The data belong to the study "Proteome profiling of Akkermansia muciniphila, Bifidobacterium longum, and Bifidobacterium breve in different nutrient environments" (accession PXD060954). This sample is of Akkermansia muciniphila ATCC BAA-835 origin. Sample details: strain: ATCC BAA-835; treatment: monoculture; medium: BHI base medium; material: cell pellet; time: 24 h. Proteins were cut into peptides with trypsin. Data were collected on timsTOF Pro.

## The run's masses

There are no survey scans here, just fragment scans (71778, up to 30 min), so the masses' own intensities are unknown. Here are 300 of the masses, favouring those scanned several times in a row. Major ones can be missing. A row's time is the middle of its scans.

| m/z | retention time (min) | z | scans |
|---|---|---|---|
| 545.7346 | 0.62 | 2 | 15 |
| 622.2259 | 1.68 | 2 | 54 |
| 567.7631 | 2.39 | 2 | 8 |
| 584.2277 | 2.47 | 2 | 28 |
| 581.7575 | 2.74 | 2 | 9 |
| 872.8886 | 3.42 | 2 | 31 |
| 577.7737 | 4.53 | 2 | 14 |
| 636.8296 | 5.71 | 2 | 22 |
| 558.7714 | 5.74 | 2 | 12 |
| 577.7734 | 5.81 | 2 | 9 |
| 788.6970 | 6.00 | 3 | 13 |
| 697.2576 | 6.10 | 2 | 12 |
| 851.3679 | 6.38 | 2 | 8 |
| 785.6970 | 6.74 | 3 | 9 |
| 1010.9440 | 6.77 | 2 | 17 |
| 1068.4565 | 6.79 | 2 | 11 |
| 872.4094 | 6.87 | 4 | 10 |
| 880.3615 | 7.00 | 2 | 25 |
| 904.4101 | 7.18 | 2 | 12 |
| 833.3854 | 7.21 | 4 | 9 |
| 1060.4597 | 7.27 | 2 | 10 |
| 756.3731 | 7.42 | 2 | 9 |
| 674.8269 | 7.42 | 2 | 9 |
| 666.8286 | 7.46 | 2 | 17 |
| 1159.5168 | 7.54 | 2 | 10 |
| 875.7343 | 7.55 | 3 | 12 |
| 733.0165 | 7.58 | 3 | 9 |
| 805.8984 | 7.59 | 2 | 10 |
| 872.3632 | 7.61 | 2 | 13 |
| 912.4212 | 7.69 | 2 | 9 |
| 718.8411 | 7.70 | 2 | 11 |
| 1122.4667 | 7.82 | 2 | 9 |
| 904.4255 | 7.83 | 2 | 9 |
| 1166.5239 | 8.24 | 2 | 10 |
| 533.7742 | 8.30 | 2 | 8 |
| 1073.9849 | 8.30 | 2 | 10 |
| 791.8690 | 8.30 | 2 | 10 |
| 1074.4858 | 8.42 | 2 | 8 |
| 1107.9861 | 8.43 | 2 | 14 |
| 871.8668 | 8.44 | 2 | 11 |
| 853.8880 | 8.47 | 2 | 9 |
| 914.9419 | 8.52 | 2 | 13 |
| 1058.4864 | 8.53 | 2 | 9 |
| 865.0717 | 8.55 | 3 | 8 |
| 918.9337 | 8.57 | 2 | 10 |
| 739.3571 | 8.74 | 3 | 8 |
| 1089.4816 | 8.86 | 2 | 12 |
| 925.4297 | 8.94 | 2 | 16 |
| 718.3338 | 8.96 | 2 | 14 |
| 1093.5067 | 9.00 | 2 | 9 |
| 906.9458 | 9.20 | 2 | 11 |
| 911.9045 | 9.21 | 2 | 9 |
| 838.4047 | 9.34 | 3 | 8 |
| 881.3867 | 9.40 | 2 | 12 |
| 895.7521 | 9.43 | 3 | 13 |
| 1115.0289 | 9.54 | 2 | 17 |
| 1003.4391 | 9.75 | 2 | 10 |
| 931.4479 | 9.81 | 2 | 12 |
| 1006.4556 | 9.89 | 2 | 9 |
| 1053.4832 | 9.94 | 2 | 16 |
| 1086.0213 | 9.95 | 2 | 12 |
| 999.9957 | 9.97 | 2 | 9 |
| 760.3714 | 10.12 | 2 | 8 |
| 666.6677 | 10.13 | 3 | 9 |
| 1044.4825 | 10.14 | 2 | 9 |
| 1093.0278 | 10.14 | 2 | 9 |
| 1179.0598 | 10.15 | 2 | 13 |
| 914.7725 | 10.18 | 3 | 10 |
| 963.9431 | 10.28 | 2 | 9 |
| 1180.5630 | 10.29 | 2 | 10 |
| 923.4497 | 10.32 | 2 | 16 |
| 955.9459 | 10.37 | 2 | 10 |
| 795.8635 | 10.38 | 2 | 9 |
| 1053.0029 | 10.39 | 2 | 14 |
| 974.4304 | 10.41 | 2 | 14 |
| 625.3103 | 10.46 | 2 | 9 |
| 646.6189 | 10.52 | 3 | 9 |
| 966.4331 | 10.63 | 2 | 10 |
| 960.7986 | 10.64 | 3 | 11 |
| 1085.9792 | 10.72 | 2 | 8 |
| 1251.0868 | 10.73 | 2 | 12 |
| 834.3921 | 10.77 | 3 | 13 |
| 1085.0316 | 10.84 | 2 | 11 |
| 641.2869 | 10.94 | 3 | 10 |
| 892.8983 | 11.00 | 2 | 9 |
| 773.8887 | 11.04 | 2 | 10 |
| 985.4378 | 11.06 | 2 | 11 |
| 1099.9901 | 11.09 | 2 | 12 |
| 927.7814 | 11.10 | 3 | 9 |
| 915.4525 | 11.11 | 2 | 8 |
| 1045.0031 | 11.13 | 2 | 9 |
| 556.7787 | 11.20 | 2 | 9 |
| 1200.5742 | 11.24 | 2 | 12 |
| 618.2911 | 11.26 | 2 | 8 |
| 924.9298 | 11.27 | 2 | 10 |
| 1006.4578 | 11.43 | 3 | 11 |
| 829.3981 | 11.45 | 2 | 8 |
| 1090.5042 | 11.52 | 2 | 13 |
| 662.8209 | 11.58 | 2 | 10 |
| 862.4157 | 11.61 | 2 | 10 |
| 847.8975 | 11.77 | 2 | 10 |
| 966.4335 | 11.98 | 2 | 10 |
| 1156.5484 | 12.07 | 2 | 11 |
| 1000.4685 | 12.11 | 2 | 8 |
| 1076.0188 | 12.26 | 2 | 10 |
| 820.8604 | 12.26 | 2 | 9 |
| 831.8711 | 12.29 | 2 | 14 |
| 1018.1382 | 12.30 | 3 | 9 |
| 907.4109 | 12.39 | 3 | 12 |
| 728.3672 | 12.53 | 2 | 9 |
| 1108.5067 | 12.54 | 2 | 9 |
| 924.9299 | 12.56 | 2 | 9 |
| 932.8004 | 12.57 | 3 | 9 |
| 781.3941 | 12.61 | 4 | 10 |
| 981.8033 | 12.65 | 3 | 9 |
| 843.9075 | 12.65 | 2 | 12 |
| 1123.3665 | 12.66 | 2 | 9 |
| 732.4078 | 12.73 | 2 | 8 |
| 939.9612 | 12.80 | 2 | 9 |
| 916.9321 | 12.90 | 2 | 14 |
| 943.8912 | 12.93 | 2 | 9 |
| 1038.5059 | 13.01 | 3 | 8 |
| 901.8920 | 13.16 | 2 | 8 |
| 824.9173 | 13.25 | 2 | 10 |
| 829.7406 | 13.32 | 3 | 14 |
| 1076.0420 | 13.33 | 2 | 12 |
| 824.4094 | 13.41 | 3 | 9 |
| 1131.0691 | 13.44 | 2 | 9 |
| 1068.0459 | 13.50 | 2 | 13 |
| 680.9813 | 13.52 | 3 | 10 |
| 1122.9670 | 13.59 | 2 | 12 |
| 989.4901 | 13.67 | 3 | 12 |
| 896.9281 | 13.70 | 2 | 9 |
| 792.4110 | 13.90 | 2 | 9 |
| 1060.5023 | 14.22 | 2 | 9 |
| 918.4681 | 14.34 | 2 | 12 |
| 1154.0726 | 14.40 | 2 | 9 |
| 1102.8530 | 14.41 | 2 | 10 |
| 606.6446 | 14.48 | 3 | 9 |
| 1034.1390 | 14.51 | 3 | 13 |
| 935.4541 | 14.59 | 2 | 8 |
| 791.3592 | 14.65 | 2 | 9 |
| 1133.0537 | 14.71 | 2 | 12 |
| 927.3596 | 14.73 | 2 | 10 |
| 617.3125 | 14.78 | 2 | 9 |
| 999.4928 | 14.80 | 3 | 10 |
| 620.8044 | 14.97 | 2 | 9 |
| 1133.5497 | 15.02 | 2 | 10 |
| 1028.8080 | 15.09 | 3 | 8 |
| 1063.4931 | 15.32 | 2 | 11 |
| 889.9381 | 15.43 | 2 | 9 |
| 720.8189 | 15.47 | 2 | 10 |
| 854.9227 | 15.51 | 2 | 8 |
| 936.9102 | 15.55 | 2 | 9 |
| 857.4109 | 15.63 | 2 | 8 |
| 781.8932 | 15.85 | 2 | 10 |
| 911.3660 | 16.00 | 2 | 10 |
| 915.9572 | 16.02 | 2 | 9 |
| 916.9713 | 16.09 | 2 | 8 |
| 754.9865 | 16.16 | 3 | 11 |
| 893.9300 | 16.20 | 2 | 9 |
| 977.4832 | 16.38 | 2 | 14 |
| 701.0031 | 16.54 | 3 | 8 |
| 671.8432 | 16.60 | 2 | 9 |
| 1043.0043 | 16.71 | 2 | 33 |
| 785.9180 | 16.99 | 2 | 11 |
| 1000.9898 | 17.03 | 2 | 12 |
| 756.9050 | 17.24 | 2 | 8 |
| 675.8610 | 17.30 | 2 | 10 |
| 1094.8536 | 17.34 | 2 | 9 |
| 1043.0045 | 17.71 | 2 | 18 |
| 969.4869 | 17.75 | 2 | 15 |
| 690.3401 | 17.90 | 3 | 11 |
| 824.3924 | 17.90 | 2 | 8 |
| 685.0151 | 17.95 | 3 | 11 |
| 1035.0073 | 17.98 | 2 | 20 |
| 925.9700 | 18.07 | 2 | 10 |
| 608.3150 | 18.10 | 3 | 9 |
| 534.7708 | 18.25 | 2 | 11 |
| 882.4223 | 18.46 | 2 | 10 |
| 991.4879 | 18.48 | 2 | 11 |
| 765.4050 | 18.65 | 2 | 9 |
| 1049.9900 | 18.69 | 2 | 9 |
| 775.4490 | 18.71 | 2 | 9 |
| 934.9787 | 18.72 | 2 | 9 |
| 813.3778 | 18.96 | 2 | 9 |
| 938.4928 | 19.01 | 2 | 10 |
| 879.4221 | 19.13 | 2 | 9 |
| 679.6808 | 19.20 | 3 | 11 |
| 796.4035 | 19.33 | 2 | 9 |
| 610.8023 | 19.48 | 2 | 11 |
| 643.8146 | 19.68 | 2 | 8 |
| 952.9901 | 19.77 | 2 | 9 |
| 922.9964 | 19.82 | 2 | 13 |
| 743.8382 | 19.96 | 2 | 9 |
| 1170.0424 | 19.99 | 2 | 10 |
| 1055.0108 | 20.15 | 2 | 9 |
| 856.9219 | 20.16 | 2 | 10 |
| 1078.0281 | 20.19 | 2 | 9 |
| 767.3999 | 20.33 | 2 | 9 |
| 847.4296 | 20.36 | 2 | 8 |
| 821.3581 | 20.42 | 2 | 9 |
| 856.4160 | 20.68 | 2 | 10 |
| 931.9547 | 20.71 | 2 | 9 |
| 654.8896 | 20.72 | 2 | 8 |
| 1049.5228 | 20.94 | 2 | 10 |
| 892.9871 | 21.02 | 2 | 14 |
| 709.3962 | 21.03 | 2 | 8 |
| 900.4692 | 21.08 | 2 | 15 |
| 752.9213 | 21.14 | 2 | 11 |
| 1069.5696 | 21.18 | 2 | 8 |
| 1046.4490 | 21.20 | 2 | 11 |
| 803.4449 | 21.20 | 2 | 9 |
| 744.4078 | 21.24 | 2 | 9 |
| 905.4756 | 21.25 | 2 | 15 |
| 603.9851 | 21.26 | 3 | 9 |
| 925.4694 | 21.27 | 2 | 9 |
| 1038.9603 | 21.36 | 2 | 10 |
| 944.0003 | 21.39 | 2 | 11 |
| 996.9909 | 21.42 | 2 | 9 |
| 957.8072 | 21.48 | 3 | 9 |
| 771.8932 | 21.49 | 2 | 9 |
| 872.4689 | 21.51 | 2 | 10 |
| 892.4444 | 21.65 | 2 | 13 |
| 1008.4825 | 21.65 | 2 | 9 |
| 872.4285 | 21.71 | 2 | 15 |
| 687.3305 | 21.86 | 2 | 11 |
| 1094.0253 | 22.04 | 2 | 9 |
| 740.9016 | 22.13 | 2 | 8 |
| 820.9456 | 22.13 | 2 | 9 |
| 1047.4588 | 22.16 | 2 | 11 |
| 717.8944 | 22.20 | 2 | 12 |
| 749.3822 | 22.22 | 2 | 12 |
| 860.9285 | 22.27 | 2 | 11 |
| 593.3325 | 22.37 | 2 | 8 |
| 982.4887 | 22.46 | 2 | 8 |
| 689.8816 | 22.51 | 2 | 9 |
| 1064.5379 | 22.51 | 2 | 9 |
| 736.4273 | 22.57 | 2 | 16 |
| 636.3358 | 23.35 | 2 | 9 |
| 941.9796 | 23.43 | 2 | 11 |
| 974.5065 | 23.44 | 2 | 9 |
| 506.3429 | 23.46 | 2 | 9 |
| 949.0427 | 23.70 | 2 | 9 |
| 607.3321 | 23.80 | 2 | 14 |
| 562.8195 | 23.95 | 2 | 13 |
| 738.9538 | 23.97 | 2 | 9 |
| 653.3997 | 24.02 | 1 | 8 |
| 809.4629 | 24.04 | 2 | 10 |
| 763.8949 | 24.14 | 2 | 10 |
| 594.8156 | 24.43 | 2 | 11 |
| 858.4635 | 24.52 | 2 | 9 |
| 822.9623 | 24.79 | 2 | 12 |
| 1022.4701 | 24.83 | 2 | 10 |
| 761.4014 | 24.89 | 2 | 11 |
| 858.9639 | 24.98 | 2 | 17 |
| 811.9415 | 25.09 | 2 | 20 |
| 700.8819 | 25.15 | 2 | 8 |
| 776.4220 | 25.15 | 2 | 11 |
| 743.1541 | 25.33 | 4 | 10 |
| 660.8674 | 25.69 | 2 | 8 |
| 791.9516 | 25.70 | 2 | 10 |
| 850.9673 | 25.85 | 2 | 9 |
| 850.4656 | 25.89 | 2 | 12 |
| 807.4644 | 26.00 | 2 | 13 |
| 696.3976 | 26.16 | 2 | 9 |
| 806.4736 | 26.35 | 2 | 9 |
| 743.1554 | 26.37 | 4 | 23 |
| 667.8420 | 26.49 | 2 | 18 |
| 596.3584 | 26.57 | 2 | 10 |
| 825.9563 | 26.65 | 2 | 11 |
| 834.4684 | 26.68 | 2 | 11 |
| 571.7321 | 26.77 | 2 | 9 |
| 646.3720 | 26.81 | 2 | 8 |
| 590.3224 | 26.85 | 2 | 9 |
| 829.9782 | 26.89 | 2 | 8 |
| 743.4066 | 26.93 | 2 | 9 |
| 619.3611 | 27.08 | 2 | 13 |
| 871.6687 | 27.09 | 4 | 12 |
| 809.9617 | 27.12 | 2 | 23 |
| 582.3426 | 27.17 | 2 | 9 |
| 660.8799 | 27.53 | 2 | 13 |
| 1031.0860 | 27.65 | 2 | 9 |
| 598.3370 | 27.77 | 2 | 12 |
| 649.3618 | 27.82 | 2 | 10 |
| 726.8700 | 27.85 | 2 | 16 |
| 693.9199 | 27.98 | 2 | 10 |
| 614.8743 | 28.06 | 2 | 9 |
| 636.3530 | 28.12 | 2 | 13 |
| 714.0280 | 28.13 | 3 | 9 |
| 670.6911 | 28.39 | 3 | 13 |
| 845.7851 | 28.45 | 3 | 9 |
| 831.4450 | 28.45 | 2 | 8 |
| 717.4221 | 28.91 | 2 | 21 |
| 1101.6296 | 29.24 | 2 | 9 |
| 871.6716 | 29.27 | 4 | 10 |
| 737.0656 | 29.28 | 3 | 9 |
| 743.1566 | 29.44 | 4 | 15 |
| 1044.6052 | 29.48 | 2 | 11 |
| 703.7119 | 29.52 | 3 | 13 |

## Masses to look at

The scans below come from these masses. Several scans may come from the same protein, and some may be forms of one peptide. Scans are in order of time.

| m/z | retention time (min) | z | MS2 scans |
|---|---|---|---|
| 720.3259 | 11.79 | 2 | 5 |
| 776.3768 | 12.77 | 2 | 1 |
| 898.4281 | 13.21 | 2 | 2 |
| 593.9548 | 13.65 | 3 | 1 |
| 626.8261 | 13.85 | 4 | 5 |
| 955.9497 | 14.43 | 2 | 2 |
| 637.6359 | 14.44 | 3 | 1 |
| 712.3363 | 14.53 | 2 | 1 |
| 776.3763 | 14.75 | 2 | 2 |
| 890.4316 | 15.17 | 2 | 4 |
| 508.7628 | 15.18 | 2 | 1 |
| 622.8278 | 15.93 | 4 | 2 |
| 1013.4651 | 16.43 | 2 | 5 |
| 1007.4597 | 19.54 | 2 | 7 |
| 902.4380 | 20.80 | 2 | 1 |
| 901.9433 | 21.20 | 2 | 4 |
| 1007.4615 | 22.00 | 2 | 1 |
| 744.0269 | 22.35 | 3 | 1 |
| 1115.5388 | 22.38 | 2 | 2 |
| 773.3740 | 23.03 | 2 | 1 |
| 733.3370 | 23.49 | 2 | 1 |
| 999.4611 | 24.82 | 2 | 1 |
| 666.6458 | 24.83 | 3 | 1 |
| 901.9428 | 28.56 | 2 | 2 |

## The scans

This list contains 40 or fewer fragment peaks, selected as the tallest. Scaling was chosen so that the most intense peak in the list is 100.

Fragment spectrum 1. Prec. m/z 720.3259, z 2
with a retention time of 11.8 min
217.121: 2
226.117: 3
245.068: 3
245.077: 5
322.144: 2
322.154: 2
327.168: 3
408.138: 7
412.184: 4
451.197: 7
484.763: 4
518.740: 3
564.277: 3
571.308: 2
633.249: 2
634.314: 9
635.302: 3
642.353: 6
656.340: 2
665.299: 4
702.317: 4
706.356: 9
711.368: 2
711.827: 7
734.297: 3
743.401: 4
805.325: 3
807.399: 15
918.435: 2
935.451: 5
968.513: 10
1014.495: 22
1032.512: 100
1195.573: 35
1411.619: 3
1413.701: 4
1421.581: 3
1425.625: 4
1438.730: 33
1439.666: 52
Peak labels: 322.15 [y2 +M(+15.99)R] | 451.20 [y3 +E] | 564.28 [y4 +I] | 706.36 [y6 +AA] | 807.40 [y7 +T] | 935.45 [y8 +Q] | 1032.51 [y9 +P] | 1195.57 [y10 +Y] | 245.08 [b2 +DE] | 408.14 [b3 +Y] | 633.25 [b5 +PQ] | 734.30 [b6 +T] | 805.33 [b7 +A] | 642.35 [y6-CH4SO] | 743.40 [y7-CH4SO] | 918.44 [y8-NH3] | 968.51 [y9-CH4SO] | 1014.50 [y9-H2O] | 226.12 [internal-PQ]
Top hit: DEYPQTAAIEM(+15.99)R
Confidence: very strong, 99%

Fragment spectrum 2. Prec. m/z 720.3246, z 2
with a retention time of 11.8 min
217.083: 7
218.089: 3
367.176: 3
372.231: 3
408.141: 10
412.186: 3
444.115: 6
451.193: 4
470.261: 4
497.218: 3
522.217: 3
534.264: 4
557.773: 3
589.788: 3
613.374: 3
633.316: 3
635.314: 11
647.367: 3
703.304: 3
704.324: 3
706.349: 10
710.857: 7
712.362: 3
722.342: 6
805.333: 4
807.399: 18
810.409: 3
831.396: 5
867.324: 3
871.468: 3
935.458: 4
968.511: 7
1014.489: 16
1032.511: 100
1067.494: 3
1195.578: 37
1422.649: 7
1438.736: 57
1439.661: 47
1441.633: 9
The same precursor as scan 1 and at about the same time. The peaks in common include that scan's b3, b7, y3, y6, y7, y8, y9 and y10.
Peak labels: 451.19 [y3 +EM(+15.99)R] | 635.31 [y5 +AI] | 706.35 [y6 +A] | 807.40 [y7 +T] | 935.46 [y8 +Q] | 1032.51 [y9 +P] | 1195.58 [y10 +Y] | 408.14 [b3 +DEY] | 805.33 [b7] | 968.51 [y9-CH4SO] | 1014.49 [y9-H2O] | 589.79 [y10-NH3^2+] | 217.08 [a2]
Top hit: DEYPQTAAIEM(+15.99)R
Confidence: very strong, 99%

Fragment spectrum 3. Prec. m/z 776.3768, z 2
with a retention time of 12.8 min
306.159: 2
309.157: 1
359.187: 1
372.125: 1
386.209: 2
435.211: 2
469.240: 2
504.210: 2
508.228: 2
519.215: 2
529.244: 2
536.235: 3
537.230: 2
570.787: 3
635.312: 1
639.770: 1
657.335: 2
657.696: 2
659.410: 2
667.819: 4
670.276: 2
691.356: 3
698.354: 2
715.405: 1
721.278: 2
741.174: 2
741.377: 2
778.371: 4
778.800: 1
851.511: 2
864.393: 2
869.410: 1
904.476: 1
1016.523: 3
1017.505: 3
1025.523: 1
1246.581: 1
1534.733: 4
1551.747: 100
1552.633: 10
Peak labels: 306.16 [y2 +MR] | 435.21 [y3 +E] | 1016.52 [y9] | 536.24 [b4] | 1246.58 [b11] | 519.22 [b4-NH3] | 1551.75 [precursor]
Top hit: KDEYPQTAAIEMR
Confidence: very weak, 25%
Other candidates: none of these, moderate, 75%

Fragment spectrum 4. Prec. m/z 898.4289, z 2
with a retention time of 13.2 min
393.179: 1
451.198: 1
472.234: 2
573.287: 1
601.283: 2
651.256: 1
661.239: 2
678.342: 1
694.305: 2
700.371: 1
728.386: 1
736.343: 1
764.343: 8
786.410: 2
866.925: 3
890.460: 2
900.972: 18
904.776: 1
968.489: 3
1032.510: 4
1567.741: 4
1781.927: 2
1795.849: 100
Relative to scan 1, this peptide measures about 356.21 Da heavier. Shared peaks include that scan's y3 and y9. Moved by the same mass: that scan's b2 to 601.28 (b5 here), b3 to 764.34 (b6 here).
Peak labels: 451.20 [y3 +EM(+15.99)R] | 1032.51 [y9] | 1567.74 [y13] | 472.23 [b4] | 601.28 [b5 +E] | 764.34 [b6 +Y] | 573.29 [a5] | 1795.85 [precursor]
Top hit: IDKDEYPQTAAIEM(+15.99)R
Confidence: strong, 90%

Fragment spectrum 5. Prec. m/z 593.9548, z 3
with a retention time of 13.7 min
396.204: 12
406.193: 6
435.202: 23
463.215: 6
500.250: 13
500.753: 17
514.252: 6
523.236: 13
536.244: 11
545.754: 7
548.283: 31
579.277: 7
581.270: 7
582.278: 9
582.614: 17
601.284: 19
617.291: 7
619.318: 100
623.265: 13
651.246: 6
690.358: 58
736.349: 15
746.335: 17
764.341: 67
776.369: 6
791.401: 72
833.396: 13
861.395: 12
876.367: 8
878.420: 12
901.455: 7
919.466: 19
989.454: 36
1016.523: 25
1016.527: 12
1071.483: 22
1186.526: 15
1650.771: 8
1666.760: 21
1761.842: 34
Compared with scan 4, the neutral mass is about 16.00 Da lighter. The peaks in common include scan 4's b5 and b6. Moved by the same mass: scan 4's y3 to 435.20, y9 to 1016.52.
Peak labels: 435.20 [y3 +EMR] | 548.28 [y4 +I] | 619.32 [y5 +A] | 690.36 [y6 +A] | 791.40 [y7 +T] | 396.20 [y7^2+] | 919.47 [y8 +Q] | 1016.52 [y9 +P] | 776.37 [y13^2+] | 1666.76 [y14 +D] | 601.28 [b5] | 764.34 [b6 +Y] | 861.40 [b7 +P] | 989.45 [b8 +Q] | 545.75 [b9^2+ +T] | 581.27 [b10^2+ +A] | 901.46 [y8-H2O] | 500.25 [y9-NH3^2+] | 746.34 [b6-H2O] | 736.35 [a6] | 833.40 [a7]
Top hit: IDKDEYPQTAAIEMR
Confidence: very strong, 99%

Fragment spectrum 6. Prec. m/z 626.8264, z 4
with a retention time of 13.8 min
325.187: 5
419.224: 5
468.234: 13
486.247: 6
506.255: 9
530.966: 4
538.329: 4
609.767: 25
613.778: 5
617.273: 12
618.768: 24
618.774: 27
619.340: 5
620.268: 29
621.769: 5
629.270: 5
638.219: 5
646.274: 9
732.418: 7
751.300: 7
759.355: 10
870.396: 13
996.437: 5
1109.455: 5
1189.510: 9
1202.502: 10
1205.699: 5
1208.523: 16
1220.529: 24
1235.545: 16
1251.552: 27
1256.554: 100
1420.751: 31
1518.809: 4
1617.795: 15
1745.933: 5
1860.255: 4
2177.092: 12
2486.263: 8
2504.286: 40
Peak labels: 486.25 [y3 +W(+15.99)HK] | 646.27 [y4 +C(+57.02)] | 759.36 [y5 +I] | 2177.09 [y18] | 538.33 [b6] | 1518.81 [b15] | 1745.93 [b17 +VQ] | 468.23 [y3-H2O] | 870.40 [y6-NH3] | 2504.29 [precursor]
Top hit: AAGKPIDKPNLVC(+57.02)GPVQIC(+57.02)W(+15.99)HK
Confidence: very weak, 35%
Other candidates: none of these, moderate, 65%

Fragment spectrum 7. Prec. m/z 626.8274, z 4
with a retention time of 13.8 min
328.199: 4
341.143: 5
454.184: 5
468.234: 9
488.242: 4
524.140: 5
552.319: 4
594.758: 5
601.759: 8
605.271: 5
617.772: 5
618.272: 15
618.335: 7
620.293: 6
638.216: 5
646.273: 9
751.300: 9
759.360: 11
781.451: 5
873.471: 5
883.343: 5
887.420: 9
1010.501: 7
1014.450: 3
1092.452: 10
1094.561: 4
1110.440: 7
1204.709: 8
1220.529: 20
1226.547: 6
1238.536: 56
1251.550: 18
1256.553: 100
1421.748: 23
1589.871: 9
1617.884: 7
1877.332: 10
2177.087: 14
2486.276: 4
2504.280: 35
Peak labels: 646.27 [y4] | 759.36 [y5 +I] | 887.42 [y6 +Q] | 2177.09 [y18] | 328.20 [b4] | 781.45 [b8] | 1204.71 [b12] | 1421.75 [b14 +C(+57.02)G] | 1617.88 [b16 +PV] | 873.47 [b17^2+ +Q] | 468.23 [y3-H2O] | 1589.87 [a16] | 2504.28 [precursor]
Top hit: AAGKPIDKPNLVC(+57.02)GPVQIC(+57.02)W(+15.99)HK
Confidence: very weak, 35%
Other candidates: none of these, moderate, 65%

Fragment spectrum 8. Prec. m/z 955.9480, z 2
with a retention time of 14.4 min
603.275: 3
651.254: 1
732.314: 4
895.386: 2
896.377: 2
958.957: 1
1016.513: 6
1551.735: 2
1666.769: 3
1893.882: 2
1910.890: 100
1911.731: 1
Against scan 5, the neutral mass is about 131.04 Da heavier. Shared peaks include that scan's y9 and y14. Shifted by that mass: that scan's b5 to 732.31 (b6 here), b6 to 895.39 (b7 here).
Peak labels: 1016.51 [y9] | 1551.74 [y13] | 1666.77 [y14 +D] | 603.28 [b5] | 732.31 [b6 +E] | 895.39 [b7 +Y] | 1910.89 [precursor]
Top hit: MIDKDEYPQTAAIEMR
Confidence: strong, 90%

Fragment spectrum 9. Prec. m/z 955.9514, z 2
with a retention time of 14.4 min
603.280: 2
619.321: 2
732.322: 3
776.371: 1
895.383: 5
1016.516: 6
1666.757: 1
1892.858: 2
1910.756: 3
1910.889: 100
Same precursor as scan 8 and at about the same time. Recurring here: scan 8's b5, b6, b7, y9 and y14.
Peak labels: 619.32 [y5] | 1016.52 [y9] | 776.37 [y13^2+] | 1666.76 [y14 +D] | 603.28 [b5] | 732.32 [b6 +E] | 895.38 [b7 +Y] | 1910.89 [precursor]
Top hit: MIDKDEYPQTAAIEMR
Confidence: strong, 90%

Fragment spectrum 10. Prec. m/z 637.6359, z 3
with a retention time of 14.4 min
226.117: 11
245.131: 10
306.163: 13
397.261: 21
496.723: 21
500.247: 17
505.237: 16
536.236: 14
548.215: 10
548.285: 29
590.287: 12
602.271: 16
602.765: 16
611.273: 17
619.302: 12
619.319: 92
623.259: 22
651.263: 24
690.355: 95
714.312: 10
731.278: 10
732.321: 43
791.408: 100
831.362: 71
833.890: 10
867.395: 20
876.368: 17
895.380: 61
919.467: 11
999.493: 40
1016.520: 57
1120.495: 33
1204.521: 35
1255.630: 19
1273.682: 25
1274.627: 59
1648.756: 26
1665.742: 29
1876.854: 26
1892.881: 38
The same neutral mass as scan 9, in a different charge state and at about the same time. Shared peaks include that scan's b6, b7, y5 and y9.
Peak labels: 306.16 [y2 +MR] | 548.29 [y4 +IE] | 619.32 [y5 +A] | 690.36 [y6 +A] | 791.41 [y7 +T] | 919.47 [y8 +Q] | 1016.52 [y9 +P] | 590.29 [y10^2+ +Y] | 833.89 [y14^2+] | 245.13 [b2 +MI] | 732.32 [b6] | 895.38 [b7 +Y] | 496.72 [b8^2+ +P] | 1120.50 [b9 +Q] | 611.27 [b10^2+ +T] | 999.49 [y9-NH3] | 500.25 [y9-NH3^2+] | 1648.76 [y14-H2O] | 714.31 [b6-H2O] | 1204.52 [b10-NH3] | 602.27 [b10-H2O^2+] | 602.77 [b10-NH3^2+] | 867.40 [a7] | 226.12 [internal-PQ] | 536.24 [internal-KDEY]
Top hit: MIDKDEYPQTAAIEMR
Confidence: very strong, 99%

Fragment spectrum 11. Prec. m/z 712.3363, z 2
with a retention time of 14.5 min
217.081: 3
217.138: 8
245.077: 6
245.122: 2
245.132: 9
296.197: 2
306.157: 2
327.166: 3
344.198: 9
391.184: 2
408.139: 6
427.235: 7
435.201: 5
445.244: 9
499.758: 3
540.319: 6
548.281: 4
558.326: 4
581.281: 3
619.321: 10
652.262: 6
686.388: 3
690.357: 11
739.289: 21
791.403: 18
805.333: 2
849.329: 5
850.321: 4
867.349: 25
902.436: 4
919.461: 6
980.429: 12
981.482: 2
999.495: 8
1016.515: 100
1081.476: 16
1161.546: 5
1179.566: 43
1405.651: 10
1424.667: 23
Relative to scan 2, the neutral mass is about 15.98 Da lighter. Recurring here: scan 2's b3 and b7. Shifted by that mass: that scan's y6 to 690.36, y8 to 919.46, y9 to 1016.52.
Peak labels: 306.16 [y2 +MR] | 435.20 [y3 +E] | 548.28 [y4 +I] | 619.32 [y5 +A] | 690.36 [y6 +A] | 791.40 [y7 +T] | 919.46 [y8 +Q] | 1016.52 [y9 +P] | 1179.57 [y10 +Y] | 245.08 [b2 +DE] | 408.14 [b3 +Y] | 805.33 [b7] | 902.44 [y8-NH3] | 999.50 [y9-NH3] | 499.76 [y9-H2O^2+] | 581.28 [y10-H2O^2+] | 217.08 [a2] | 327.17 [internal-PQT]
Top hit: DEYPQTAAIEMR
Confidence: strong, 90%

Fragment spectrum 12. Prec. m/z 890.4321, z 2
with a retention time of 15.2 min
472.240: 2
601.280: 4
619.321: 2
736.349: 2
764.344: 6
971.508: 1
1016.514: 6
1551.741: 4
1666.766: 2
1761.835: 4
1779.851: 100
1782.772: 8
The same neutral mass as scan 5, at another charge, but 2 min later. Shared peaks include scan 5's b5, b6, y5, y9 and y14.
Peak labels: 619.32 [y5] | 1016.51 [y9] | 1551.74 [y13] | 1666.77 [y14 +D] | 472.24 [b4] | 601.28 [b5 +E] | 764.34 [b6 +Y] | 736.35 [a6] | 1779.85 [precursor]
Top hit: IDKDEYPQTAAIEMR
Confidence: strong, 90%

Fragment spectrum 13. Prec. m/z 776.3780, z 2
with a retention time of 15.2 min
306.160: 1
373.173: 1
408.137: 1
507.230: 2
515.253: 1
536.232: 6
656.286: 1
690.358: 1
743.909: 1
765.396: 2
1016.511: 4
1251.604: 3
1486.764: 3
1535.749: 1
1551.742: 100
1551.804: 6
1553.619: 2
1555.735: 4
Against scan 11, this peptide measures about 128.08 Da heavier. Recurring here: that scan's y2, y6 and y9. Moved by the same mass: scan 11's b3 to 536.23 (b4 here).
Peak labels: 306.16 [y2 +MR] | 690.36 [y6] | 1016.51 [y9 +PQT] | 373.17 [b3 +KDE] | 536.23 [b4 +Y] | 1551.74 [precursor]
Top hit: KDEYPQTAAIEMR
Confidence: strong, 85%
Other candidates: none of these, very weak, 15%

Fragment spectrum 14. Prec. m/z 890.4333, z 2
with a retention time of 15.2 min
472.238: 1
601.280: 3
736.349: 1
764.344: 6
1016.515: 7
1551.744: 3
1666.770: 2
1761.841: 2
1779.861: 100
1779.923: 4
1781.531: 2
The same precursor as scan 12 and at about the same time. Shared peaks include scan 12's b4, b5, b6, y9, y13 and y14.
Peak labels: 1016.52 [y9] | 1551.74 [y13] | 1666.77 [y14 +D] | 472.24 [b4] | 601.28 [b5 +E] | 764.34 [b6 +Y] | 736.35 [a6] | 1779.86 [precursor]
Top hit: IDKDEYPQTAAIEMR
Confidence: strong, 90%

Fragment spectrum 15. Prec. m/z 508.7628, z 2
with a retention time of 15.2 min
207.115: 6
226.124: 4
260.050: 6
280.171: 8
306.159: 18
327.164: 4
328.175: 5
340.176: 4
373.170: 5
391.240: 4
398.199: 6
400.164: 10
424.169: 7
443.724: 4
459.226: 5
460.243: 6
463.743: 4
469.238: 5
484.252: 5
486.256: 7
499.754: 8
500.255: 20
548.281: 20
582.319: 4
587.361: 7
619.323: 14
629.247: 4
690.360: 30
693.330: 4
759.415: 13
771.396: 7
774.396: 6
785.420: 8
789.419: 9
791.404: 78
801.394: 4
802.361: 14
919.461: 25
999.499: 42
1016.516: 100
Compared with scan 11, this peptide measures about 407.15 Da lighter. The peaks in common include scan 11's y2, y4, y5, y6, y7 and y8.
Peak labels: 306.16 [y2 +MR] | 548.28 [y4 +IE] | 619.32 [y5 +A] | 690.36 [y6 +A] | 791.40 [y7 +T] | 919.46 [y8 +Q] | 460.24 [y8^2+] | 327.16 [b3 +PQT] | 398.20 [b4 +A] | 469.24 [b5 +A] | 582.32 [b6 +I] | 774.40 [y7-NH3] | 499.75 [precursor-H2O^2+] | 500.26 [precursor-NH3^2+] | 1016.52 [precursor]
Top hit: PQTAAIEMR
Confidence: very strong, 99%

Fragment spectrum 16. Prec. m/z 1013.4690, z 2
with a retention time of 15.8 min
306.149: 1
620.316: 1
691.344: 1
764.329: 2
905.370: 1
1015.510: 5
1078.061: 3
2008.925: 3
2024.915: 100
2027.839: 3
Peak labels: no ion series assigned
Top hit: unknown

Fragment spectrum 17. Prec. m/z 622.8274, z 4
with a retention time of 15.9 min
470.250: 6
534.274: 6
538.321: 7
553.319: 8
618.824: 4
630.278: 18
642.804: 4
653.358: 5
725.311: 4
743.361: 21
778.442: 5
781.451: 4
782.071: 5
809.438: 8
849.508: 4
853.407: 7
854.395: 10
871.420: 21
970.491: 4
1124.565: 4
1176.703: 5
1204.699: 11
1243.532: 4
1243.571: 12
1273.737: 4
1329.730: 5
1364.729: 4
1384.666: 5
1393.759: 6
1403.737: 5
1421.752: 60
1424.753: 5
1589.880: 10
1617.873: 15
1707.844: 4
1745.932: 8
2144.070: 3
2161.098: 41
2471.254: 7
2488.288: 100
Peak labels: 470.25 [y3 +WHK] | 630.28 [y4 +C(+57.02)] | 743.36 [y5 +I] | 871.42 [y6 +Q] | 970.49 [y7 +V] | 534.27 [y8^2+ +P] | 1124.57 [y9 +G] | 642.80 [y10^2+ +C(+57.02)] | 1707.84 [y14] | 2161.10 [y18] | 653.36 [b7] | 781.45 [b8 +K] | 553.32 [b11^2+ +PNL] | 1204.70 [b12 +V] | 1364.73 [b13 +C(+57.02)] | 1421.75 [b14 +G] | 1617.87 [b16 +PV] | 809.44 [b16^2+] | 1745.93 [b17 +Q] | 854.40 [y6-NH3] | 2144.07 [y18-NH3] | 1403.74 [b14-H2O] | 1176.70 [a12] | 1393.76 [a14] | 1589.88 [a16] | 2488.29 [precursor]
Top hit: AAGKPIDKPNLVC(+57.02)GPVQIC(+57.02)WHK
Confidence: very strong, 99%

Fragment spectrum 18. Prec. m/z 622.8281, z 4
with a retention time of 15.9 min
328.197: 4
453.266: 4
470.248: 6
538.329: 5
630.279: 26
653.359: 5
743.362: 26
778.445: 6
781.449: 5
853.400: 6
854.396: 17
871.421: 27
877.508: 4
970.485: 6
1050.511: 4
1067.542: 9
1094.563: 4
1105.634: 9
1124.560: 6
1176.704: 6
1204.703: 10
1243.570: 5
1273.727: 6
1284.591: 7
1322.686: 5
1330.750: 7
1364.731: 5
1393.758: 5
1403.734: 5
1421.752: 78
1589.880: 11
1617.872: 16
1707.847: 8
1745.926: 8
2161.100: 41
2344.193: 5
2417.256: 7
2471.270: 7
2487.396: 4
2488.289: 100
Same precursor as scan 17 and at about the same time. The peaks in common include scan 17's y3, y4, y5, y6, y7, y9, y14 and y18.
Peak labels: 470.25 [y3 +WHK] | 630.28 [y4 +C(+57.02)] | 743.36 [y5 +I] | 871.42 [y6 +Q] | 970.49 [y7 +V] | 1067.54 [y8 +P] | 1124.56 [y9 +G] | 1284.59 [y10 +C(+57.02)] | 1707.85 [y14] | 2161.10 [y18] | 2417.26 [y21 +AGK] | 328.20 [b4] | 538.33 [b6 +PI] | 653.36 [b7 +D] | 781.45 [b8 +K] | 1105.63 [b11 +PNL] | 1204.70 [b12 +V] | 1364.73 [b13 +C(+57.02)] | 1421.75 [b14 +G] | 1617.87 [b16 +PV] | 1745.93 [b17 +Q] | 854.40 [y6-NH3] | 1050.51 [y8-NH3] | 1403.73 [b14-H2O] | 1094.56 [b20-NH3^2+] | 1176.70 [a12] | 1393.76 [a14] | 1589.88 [a16] | 2488.29 [precursor]
Top hit: AAGKPIDKPNLVC(+57.02)GPVQIC(+57.02)WHK
Confidence: very strong, 99%

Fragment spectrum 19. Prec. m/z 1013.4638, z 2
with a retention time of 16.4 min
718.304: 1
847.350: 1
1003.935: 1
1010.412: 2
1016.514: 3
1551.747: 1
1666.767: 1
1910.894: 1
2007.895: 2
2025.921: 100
Compared with scan 9, the neutral mass is about 115.02 Da heavier. The peaks in common include that scan's y9 and y14. Shifted by that mass: that scan's b5 to 718.30 (b6 here), b6 to 847.35 (b7 here), b7 to 1010.41 (b8 here).
Peak labels: 1016.51 [y9] | 1551.75 [y13] | 1666.77 [y14 +D] | 1910.89 [y16 +MI] | 718.30 [b6] | 847.35 [b7 +E] | 1010.41 [b8 +Y] | 2025.92 [precursor]
Top hit: N(+0.98)MIDKDEYPQTAAIEMR
Confidence: strong, 90%

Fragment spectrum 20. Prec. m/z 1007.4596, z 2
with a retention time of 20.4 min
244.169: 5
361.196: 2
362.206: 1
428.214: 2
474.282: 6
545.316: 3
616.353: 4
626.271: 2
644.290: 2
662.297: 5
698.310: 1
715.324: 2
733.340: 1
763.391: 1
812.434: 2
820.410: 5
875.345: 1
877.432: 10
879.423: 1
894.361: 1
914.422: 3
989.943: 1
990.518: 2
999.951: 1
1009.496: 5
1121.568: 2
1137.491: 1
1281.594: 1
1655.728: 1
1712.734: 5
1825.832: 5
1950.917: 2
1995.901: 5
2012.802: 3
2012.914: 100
Peak labels: 361.20 [y2 +WR] | 474.28 [y3 +L] | 545.32 [y4 +A] | 616.35 [y5 +A] | 763.39 [y6 +M(+15.99)] | 820.41 [y7 +G] | 877.43 [y8 +G] | 990.52 [y9 +L] | 1121.57 [y10 +M] | 1281.59 [y11 +C(+57.02)] | 1655.73 [y15] | 1712.73 [y16 +G] | 1825.83 [y17 +I] | 662.30 [b7] | 733.34 [b8 +A] | 1137.49 [b11 +C(+57.02)ML] | 428.21 [b5-H2O] | 644.29 [b7-H2O] | 715.32 [b8-H2O] | 875.35 [b9-H2O]
Top hit: STIGSSEAC(+57.02)MLGGM(+15.99)AALWR
Confidence: very strong, 99%

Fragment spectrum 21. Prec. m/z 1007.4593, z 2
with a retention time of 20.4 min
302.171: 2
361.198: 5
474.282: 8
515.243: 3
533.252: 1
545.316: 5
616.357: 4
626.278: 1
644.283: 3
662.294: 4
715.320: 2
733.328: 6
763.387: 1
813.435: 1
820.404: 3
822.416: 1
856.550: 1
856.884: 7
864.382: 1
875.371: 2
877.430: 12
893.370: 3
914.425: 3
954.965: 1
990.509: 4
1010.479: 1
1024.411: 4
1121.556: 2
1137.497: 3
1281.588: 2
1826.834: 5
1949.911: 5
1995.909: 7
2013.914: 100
Same precursor as scan 20 and at about the same time. Recurring here: that scan's y4, y5, y6, y7, y8, y9, y10 and y11.
Peak labels: 361.20 [y2 +WR] | 474.28 [y3 +L] | 545.32 [y4 +A] | 616.36 [y5 +A] | 763.39 [y6 +M(+15.99)] | 820.40 [y7 +G] | 877.43 [y8 +G] | 990.51 [y9 +L] | 1121.56 [y10 +M] | 1281.59 [y11 +C(+57.02)] | 856.88 [y16^2+] | 302.17 [b3 +STI] | 533.25 [b6 +GSS] | 662.29 [b7 +E] | 733.33 [b8 +A] | 893.37 [b9 +C(+57.02)] | 1024.41 [b10 +M] | 1137.50 [b11 +L] | 813.44 [y8-CH4SO] | 515.24 [b6-H2O] | 644.28 [b7-H2O] | 715.32 [b8-H2O] | 875.37 [b9-H2O] | 2013.91 [precursor]
Top hit: STIGSSEAC(+57.02)MLGGM(+15.99)AALWR
Confidence: very strong, 99%

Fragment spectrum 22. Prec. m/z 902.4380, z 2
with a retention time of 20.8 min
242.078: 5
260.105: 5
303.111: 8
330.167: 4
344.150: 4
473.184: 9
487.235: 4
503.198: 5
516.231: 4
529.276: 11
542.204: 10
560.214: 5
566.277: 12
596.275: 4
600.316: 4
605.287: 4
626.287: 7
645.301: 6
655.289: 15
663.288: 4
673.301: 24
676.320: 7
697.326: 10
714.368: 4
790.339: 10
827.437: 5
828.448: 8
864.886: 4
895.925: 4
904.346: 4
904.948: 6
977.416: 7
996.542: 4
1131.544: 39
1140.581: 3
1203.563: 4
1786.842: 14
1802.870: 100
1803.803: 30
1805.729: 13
Peak labels: 605.29 [y5] | 676.32 [y6 +A] | 1203.56 [y10] | 303.11 [b3 +C(+57.02)AA] | 529.28 [b5 +II] | 600.32 [b6 +A] | 714.37 [b7 +N] | 827.44 [b8 +L] | 697.33 [b7-NH3] | 1802.87 [precursor] | 828.45 [b8 isotope]
Top hit: C(+57.02)AAIIANLWNASQNEK with an M+1 precursor
Confidence: moderate, 75%
Other candidates: none of these, very weak, 25%

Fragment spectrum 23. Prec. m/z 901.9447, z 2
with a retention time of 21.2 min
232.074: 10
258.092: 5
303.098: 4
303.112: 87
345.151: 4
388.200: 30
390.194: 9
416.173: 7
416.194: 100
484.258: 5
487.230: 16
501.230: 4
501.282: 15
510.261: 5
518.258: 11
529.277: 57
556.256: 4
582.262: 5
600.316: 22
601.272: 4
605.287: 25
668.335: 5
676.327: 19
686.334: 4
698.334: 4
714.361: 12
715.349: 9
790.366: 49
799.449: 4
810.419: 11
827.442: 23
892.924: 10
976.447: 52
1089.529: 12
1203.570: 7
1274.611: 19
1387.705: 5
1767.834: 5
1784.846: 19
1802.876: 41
Peak labels: 390.19 [y3 +NEK] | 518.26 [y4 +Q] | 605.29 [y5 +S] | 676.33 [y6 +A] | 790.37 [y7 +N] | 976.45 [y8 +W] | 1089.53 [y9 +L] | 1203.57 [y10 +N] | 1274.61 [y11 +A] | 1387.71 [y12 +I] | 232.07 [b2 +C(+57.02)A] | 303.11 [b3 +A] | 416.19 [b4 +I] | 529.28 [b5 +I] | 600.32 [b6 +A] | 714.36 [b7 +N] | 827.44 [b8 +L] | 501.23 [y4-NH3] | 810.42 [b8-NH3] | 388.20 [a4] | 501.28 [a5] | 799.45 [a8] | 1802.88 [precursor]
Top hit: C(+57.02)AAIIANLWNASQNEK
Confidence: very strong, 99%

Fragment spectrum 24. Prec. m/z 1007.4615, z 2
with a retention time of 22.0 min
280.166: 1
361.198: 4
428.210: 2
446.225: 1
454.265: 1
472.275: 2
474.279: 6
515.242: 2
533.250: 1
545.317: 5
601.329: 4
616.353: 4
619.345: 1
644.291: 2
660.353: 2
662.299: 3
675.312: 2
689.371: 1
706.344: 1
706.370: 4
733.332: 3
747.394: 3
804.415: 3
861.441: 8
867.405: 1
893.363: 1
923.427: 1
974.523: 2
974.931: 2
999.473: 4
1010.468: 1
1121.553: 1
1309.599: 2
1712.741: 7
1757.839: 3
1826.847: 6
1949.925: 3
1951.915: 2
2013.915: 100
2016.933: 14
Same precursor as scan 20, but 2 min later. A modification may sit on another residue here, which would move the fragments between the two sites. Shared peaks include that scan's b7, b8, y2, y3, y4, y5, y10 and y16.
Peak labels: 361.20 [y2 +WR] | 474.28 [y3 +L] | 545.32 [y4 +A] | 616.35 [y5 +A] | 747.39 [y6 +M] | 804.42 [y7 +G] | 861.44 [y8 +G] | 974.52 [y9 +L] | 1121.55 [y10 +M(+15.99)] | 1712.74 [y16] | 446.23 [b5] | 533.25 [b6 +S] | 662.30 [b7 +E] | 733.33 [b8 +A] | 893.36 [b9 +C(+57.02)] | 428.21 [b5-H2O] | 515.24 [b6-H2O] | 644.29 [b7-H2O] | 2013.92 [precursor]
Top hit: STIGSSEAC(+57.02)M(+15.99)LGGMAALWR
Confidence: very strong, 99%

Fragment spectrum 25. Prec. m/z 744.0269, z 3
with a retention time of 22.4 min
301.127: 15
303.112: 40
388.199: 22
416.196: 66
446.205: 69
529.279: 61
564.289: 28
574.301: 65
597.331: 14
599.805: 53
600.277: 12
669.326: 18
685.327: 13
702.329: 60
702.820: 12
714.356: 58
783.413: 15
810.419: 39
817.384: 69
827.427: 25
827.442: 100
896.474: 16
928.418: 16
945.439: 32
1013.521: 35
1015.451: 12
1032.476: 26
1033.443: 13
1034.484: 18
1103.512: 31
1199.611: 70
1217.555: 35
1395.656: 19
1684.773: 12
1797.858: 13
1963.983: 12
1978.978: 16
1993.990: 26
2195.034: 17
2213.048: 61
Relative to scan 23, this peptide measures about 427.18 Da heavier. Recurring here: that scan's b3, b4, b5, b7 and b8. Shifted by that mass: that scan's y3 to 817.38 (y7 here), y4 to 945.44 (y8 here), y5 to 1032.48 (y9 here), y6 to 1103.51 (y10 here), y7 to 1217.56 (y11 here).
Peak labels: 446.21 [y4] | 574.30 [y5 +K] | 817.38 [y7 +NE] | 945.44 [y8 +Q] | 1032.48 [y9 +S] | 1103.51 [y10 +A] | 1217.56 [y11 +N] | 303.11 [b3 +C(+57.02)AA] | 416.20 [b4 +I] | 529.28 [b5 +I] | 714.36 [b7 +AN] | 827.44 [b8 +L] | 1013.52 [b9 +W] | 685.33 [y6-H2O] | 928.42 [y8-NH3] | 1015.45 [y9-NH3] | 600.28 [y11-H2O^2+] | 1684.77 [y15-NH3] | 1797.86 [y16-NH3] | 810.42 [b8-NH3] | 388.20 [a4] | 301.13 [internal-WN]
Top hit: C(+57.02)AAIIANLWNASQNEKPIGC(+57.02)
Confidence: very strong, 99%

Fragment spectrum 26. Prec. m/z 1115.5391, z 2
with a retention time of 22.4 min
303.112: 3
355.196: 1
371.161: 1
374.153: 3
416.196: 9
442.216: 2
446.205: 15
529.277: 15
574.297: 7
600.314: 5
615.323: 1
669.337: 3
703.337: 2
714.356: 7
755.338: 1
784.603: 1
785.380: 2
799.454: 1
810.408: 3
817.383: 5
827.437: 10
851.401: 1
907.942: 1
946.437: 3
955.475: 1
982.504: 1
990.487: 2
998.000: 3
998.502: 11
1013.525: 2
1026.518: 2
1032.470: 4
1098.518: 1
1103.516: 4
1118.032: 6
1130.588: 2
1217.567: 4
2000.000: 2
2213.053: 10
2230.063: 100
The same neutral mass as scan 25, in a different charge state and at about the same time. The peaks in common include scan 25's b8, b9, y4, y5, y7, y9, y10 and y11.
Peak labels: 446.21 [y4] | 574.30 [y5 +K] | 703.34 [y6 +E] | 817.38 [y7 +N] | 1032.47 [y9 +SQ] | 1103.52 [y10 +A] | 1217.57 [y11 +N] | 851.40 [y15^2+] | 907.94 [y16^2+ +I] | 303.11 [b3 +C(+57.02)AA] | 416.20 [b4 +I] | 529.28 [b5 +I] | 600.31 [b6 +A] | 714.36 [b7 +N] | 827.44 [b8 +L] | 1013.53 [b9 +W] | 998.00 [b18^2+] | 1026.52 [b19^2+ +G] | 955.48 [y17-H2O^2+] | 810.41 [b8-NH3] | 2230.06 [precursor] | 355.20 [internal-EKP]
Top hit: C(+57.02)AAIIANLWNASQNEKPIGC(+57.02)
Confidence: very strong, 99%

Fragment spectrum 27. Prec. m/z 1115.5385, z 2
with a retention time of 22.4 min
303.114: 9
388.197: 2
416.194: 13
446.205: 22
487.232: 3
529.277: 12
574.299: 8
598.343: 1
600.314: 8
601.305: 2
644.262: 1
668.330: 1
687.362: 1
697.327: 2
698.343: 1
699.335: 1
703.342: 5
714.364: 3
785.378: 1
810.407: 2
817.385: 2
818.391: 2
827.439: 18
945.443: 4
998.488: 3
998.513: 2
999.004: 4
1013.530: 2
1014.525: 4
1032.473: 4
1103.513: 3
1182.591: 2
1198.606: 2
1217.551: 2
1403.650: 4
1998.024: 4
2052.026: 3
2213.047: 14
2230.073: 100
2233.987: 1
The same precursor as scan 26 and at about the same time. Shared peaks include scan 26's b9, y4, y5, y6, y7, y9, y10 and y11.
Peak labels: 446.21 [y4] | 574.30 [y5 +K] | 703.34 [y6 +E] | 817.39 [y7 +N] | 945.44 [y8 +Q] | 1032.47 [y9 +S] | 1103.51 [y10 +A] | 1217.55 [y11 +N] | 1403.65 [y12 +W] | 303.11 [b3 +C(+57.02)AA] | 416.19 [b4 +I] | 529.28 [b5 +I] | 600.31 [b6 +A] | 714.36 [b7 +N] | 827.44 [b8 +L] | 1013.53 [b9 +W] | 1198.61 [b11 +NA] | 2052.03 [b19] | 697.33 [b7-NH3] | 810.41 [b8-NH3] | 388.20 [a4] | 2230.07 [precursor] | 818.39 [y7 isotope]
Top hit: C(+57.02)AAIIANLWNASQNEKPIGC(+57.02)
Confidence: very strong, 99%

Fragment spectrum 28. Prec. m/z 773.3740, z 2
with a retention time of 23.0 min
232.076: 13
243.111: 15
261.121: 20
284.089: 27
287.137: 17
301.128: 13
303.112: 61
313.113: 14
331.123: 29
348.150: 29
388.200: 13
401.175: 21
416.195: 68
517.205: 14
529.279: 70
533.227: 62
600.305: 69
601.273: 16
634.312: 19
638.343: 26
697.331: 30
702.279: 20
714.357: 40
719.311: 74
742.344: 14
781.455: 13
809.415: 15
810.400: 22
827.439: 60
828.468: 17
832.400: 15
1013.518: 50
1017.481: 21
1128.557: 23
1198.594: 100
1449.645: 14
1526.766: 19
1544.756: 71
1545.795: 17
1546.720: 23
Compared with scan 23, the neutral mass is about 257.14 Da lighter. The peaks in common include scan 23's b2, b3, b4, b5, b6, b7 and b8. Moved by the same mass: that scan's y4 to 261.12 (y2 here), y5 to 348.15 (y3 here), y7 to 533.23 (y5 here), y8 to 719.31 (y6 here), y9 to 832.40 (y7 here).
Peak labels: 261.12 [y2 +QN] | 348.15 [y3 +S] | 533.23 [y5 +NA] | 719.31 [y6 +W] | 832.40 [y7 +L] | 1017.48 [y9 +AN] | 232.08 [b2 +C(+57.02)A] | 303.11 [b3 +A] | 416.20 [b4 +I] | 529.28 [b5 +I] | 600.31 [b6 +A] | 714.36 [b7 +N] | 827.44 [b8 +L] | 1013.52 [b9 +W] | 1198.59 [b11 +NA] | 331.12 [y3-NH3] | 401.18 [y4-H2O] | 702.28 [y6-NH3] | 697.33 [b7-NH3] | 388.20 [a4] | 287.14 [internal-ASQ] | 301.13 [internal-WN]
Top hit: C(+57.02)AAIIANLWNASQN
Confidence: very strong, 99%

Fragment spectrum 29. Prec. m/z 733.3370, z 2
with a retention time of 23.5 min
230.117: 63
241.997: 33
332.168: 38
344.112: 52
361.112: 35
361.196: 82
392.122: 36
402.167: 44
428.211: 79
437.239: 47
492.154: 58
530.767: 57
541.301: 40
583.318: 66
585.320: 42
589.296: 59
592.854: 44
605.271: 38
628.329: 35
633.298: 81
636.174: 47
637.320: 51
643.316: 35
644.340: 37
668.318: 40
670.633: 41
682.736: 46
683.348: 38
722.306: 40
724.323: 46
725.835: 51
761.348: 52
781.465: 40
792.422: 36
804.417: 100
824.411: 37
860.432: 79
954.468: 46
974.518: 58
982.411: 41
Peak labels: 361.20 [y2 +WR] | 804.42 [y7] | 974.52 [y9 +LG] | 633.30 [y11^2+ +C(+57.02)M] | 361.11 [b3 +EAC(+57.02)] | 492.15 [b4 +M] | 724.32 [precursor-H2O^2+]
Top hit: EAC(+57.02)MLGGMAALWR
Confidence: weak, 50%
Other candidates: none of these, weak, 50%

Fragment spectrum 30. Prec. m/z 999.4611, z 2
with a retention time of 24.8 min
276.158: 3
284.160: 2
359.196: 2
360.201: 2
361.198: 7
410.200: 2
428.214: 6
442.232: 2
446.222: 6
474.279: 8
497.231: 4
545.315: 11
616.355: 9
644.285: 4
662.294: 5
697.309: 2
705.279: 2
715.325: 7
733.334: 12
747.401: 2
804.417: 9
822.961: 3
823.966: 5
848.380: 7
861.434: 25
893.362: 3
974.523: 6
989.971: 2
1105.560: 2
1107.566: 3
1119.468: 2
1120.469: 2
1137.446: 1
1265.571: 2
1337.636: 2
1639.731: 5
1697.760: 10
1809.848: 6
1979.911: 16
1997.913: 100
Compared with scan 21, the neutral mass is about 16.00 Da lighter. Shared peaks include scan 21's b7, b8, b9, y2, y3, y4 and y5. Moved by the same mass: scan 21's y6 to 747.40, y7 to 804.42, y8 to 861.43, y9 to 974.52, y10 to 1105.56.
Peak labels: 361.20 [y2 +WR] | 474.28 [y3 +L] | 545.32 [y4 +A] | 616.36 [y5 +A] | 747.40 [y6 +M] | 804.42 [y7 +G] | 861.43 [y8 +G] | 974.52 [y9 +L] | 1105.56 [y10 +M] | 1265.57 [y11 +C(+57.02)] | 1639.73 [y15] | 1809.85 [y17 +IG] | 359.20 [b4] | 446.22 [b5 +S] | 662.29 [b7 +SE] | 733.33 [b8 +A] | 893.36 [b9 +C(+57.02)] | 284.16 [b3-H2O] | 428.21 [b5-H2O] | 644.29 [b7-H2O] | 715.33 [b8-H2O] | 1119.47 [b11-H2O] | 1997.91 [precursor] | 1120.47 [b11-H2O isotope]
Top hit: STIGSSEAC(+57.02)MLGGMAALWR
Confidence: very strong, 99%

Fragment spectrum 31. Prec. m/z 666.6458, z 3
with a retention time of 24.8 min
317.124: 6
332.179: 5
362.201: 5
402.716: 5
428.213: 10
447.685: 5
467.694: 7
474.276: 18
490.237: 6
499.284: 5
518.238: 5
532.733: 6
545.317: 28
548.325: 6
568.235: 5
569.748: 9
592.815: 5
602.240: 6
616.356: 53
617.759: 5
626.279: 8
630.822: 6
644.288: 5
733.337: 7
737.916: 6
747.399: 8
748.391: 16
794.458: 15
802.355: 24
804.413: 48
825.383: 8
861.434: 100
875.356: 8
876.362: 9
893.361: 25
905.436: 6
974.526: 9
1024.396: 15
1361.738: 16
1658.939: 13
The same neutral mass as scan 30, at another charge and at about the same time. Recurring here: scan 30's b9, y3, y4, y5, y6, y7, y8 and y9.
Peak labels: 474.28 [y3 +LWR] | 545.32 [y4 +A] | 616.36 [y5 +A] | 747.40 [y6 +M] | 804.41 [y7 +G] | 402.72 [y7^2+] | 861.43 [y8 +G] | 974.53 [y9 +L] | 905.44 [y17^2+] | 733.34 [b8] | 893.36 [b9 +C(+57.02)] | 1024.40 [b10 +M] | 428.21 [b5-H2O] | 644.29 [b7-H2O] | 875.36 [b9-H2O] | 317.12 [internal-GGMA]
Top hit: STIGSSEAC(+57.02)MLGGMAALWR
Confidence: very strong, 99%

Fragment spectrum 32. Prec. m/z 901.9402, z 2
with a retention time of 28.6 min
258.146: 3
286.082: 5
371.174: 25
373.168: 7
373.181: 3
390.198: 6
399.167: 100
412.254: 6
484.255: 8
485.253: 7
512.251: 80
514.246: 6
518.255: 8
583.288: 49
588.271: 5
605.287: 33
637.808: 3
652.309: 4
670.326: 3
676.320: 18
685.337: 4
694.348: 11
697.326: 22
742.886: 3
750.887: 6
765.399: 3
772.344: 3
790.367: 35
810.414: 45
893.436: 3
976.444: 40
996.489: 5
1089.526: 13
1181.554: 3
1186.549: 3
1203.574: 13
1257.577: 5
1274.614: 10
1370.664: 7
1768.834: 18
The same precursor as scan 23, but 7 min later. Recurring here: that scan's y4, y5, y6, y7, y8, y9, y10 and y11.
Peak labels: 390.20 [y3 +NEK] | 518.26 [y4 +Q] | 605.29 [y5 +S] | 676.32 [y6 +A] | 790.37 [y7 +N] | 976.44 [y8 +W] | 1089.53 [y9 +L] | 1203.57 [y10 +N] | 1274.61 [y11 +A] | 637.81 [y11^2+] | 694.35 [y12^2+ +I] | 750.89 [y13^2+ +I] | 258.15 [y2-H2O] | 373.17 [y3-NH3] | 1186.55 [y10-NH3] | 1257.58 [y11-NH3] | 1370.66 [y12-NH3] | 685.34 [y12-H2O^2+] | 697.33 [b7-NH3] | 810.41 [b8-NH3] | 996.49 [b9-NH3] | 893.44 [precursor-NH3^2+] | 412.25 [internal-IIAN] | 485.25 [internal-ANLW]
Top hit: C(+57.02)AAIIANLWNASQNEK
Confidence: very strong, 99%

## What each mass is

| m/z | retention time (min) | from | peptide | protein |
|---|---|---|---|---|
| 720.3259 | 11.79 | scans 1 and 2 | DEYPQTAAIEM(+15.99)R | Glutamate decarboxylase (B2UN99) |
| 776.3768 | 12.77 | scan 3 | KDEYPQTAAIEMR (only a guess) | Glutamate decarboxylase (B2UN99), if the peptide is right |
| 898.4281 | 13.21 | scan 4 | IDKDEYPQTAAIEM(+15.99)R | Glutamate decarboxylase (B2UN99) |
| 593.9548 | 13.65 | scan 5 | IDKDEYPQTAAIEMR | Glutamate decarboxylase (B2UN99) |
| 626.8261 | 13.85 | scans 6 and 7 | AAGKPIDKPNLVC(+57.02)GPVQIC(+57.02)W(+15.99)HK (only a guess) | Glutamate decarboxylase (B2UN99), if the peptide is right |
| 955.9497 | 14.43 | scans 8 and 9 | MIDKDEYPQTAAIEMR | Glutamate decarboxylase (B2UN99) |
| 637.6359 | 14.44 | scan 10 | MIDKDEYPQTAAIEMR | Glutamate decarboxylase (B2UN99) |
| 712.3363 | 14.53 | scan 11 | DEYPQTAAIEMR | Glutamate decarboxylase (B2UN99) |
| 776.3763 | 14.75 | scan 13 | KDEYPQTAAIEMR | Glutamate decarboxylase (B2UN99) |
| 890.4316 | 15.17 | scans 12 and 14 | IDKDEYPQTAAIEMR | Glutamate decarboxylase (B2UN99) |
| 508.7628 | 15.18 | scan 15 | PQTAAIEMR | Glutamate decarboxylase (B2UN99) |
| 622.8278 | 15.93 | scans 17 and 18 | AAGKPIDKPNLVC(+57.02)GPVQIC(+57.02)WHK | Glutamate decarboxylase (B2UN99) |
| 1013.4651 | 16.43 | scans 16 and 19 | N(+0.98)MIDKDEYPQTAAIEMR | Glutamate decarboxylase (B2UN99) |
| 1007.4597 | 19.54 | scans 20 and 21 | STIGSSEAC(+57.02)MLGGM(+15.99)AALWR | Glutamate decarboxylase (B2UN99) |
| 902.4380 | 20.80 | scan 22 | C(+57.02)AAIIANLWNASQNEK with an M+1 precursor (uncertain) | Glutamate decarboxylase (B2UN99), if the peptide is right |
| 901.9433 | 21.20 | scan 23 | C(+57.02)AAIIANLWNASQNEK | Glutamate decarboxylase (B2UN99) |
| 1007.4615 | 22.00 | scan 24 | STIGSSEAC(+57.02)M(+15.99)LGGMAALWR | Glutamate decarboxylase (B2UN99) |
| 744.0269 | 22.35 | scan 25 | C(+57.02)AAIIANLWNASQNEKPIGC(+57.02) | Glutamate decarboxylase (B2UN99) |
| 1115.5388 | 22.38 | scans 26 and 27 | C(+57.02)AAIIANLWNASQNEKPIGC(+57.02) | Glutamate decarboxylase (B2UN99) |
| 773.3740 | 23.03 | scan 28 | C(+57.02)AAIIANLWNASQN | Glutamate decarboxylase (B2UN99) |
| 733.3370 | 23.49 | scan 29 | EAC(+57.02)MLGGMAALWR (only a guess) | Glutamate decarboxylase (B2UN99), if the peptide is right |
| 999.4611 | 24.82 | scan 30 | STIGSSEAC(+57.02)MLGGMAALWR | Glutamate decarboxylase (B2UN99) |
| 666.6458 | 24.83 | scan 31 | STIGSSEAC(+57.02)MLGGMAALWR | Glutamate decarboxylase (B2UN99) |
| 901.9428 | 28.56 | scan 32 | C(+57.02)AAIIANLWNASQNEK | Glutamate decarboxylase (B2UN99) |

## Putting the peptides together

- Scans 1, 2, 4, 5, 8, 9, 10, 11, 12, 13, 14, 15, 17, 18, 19, 20, 21, 23, 24, 25, 26, 27, 28, 30, 31 and 32: 11 peptides of Glutamate decarboxylase (Amuc_0372, B2UN99). These scans cover residues 83-138 and 145-166 of its 466 residues. Scans 3, 6, 7, 22 and 29 may belong here too.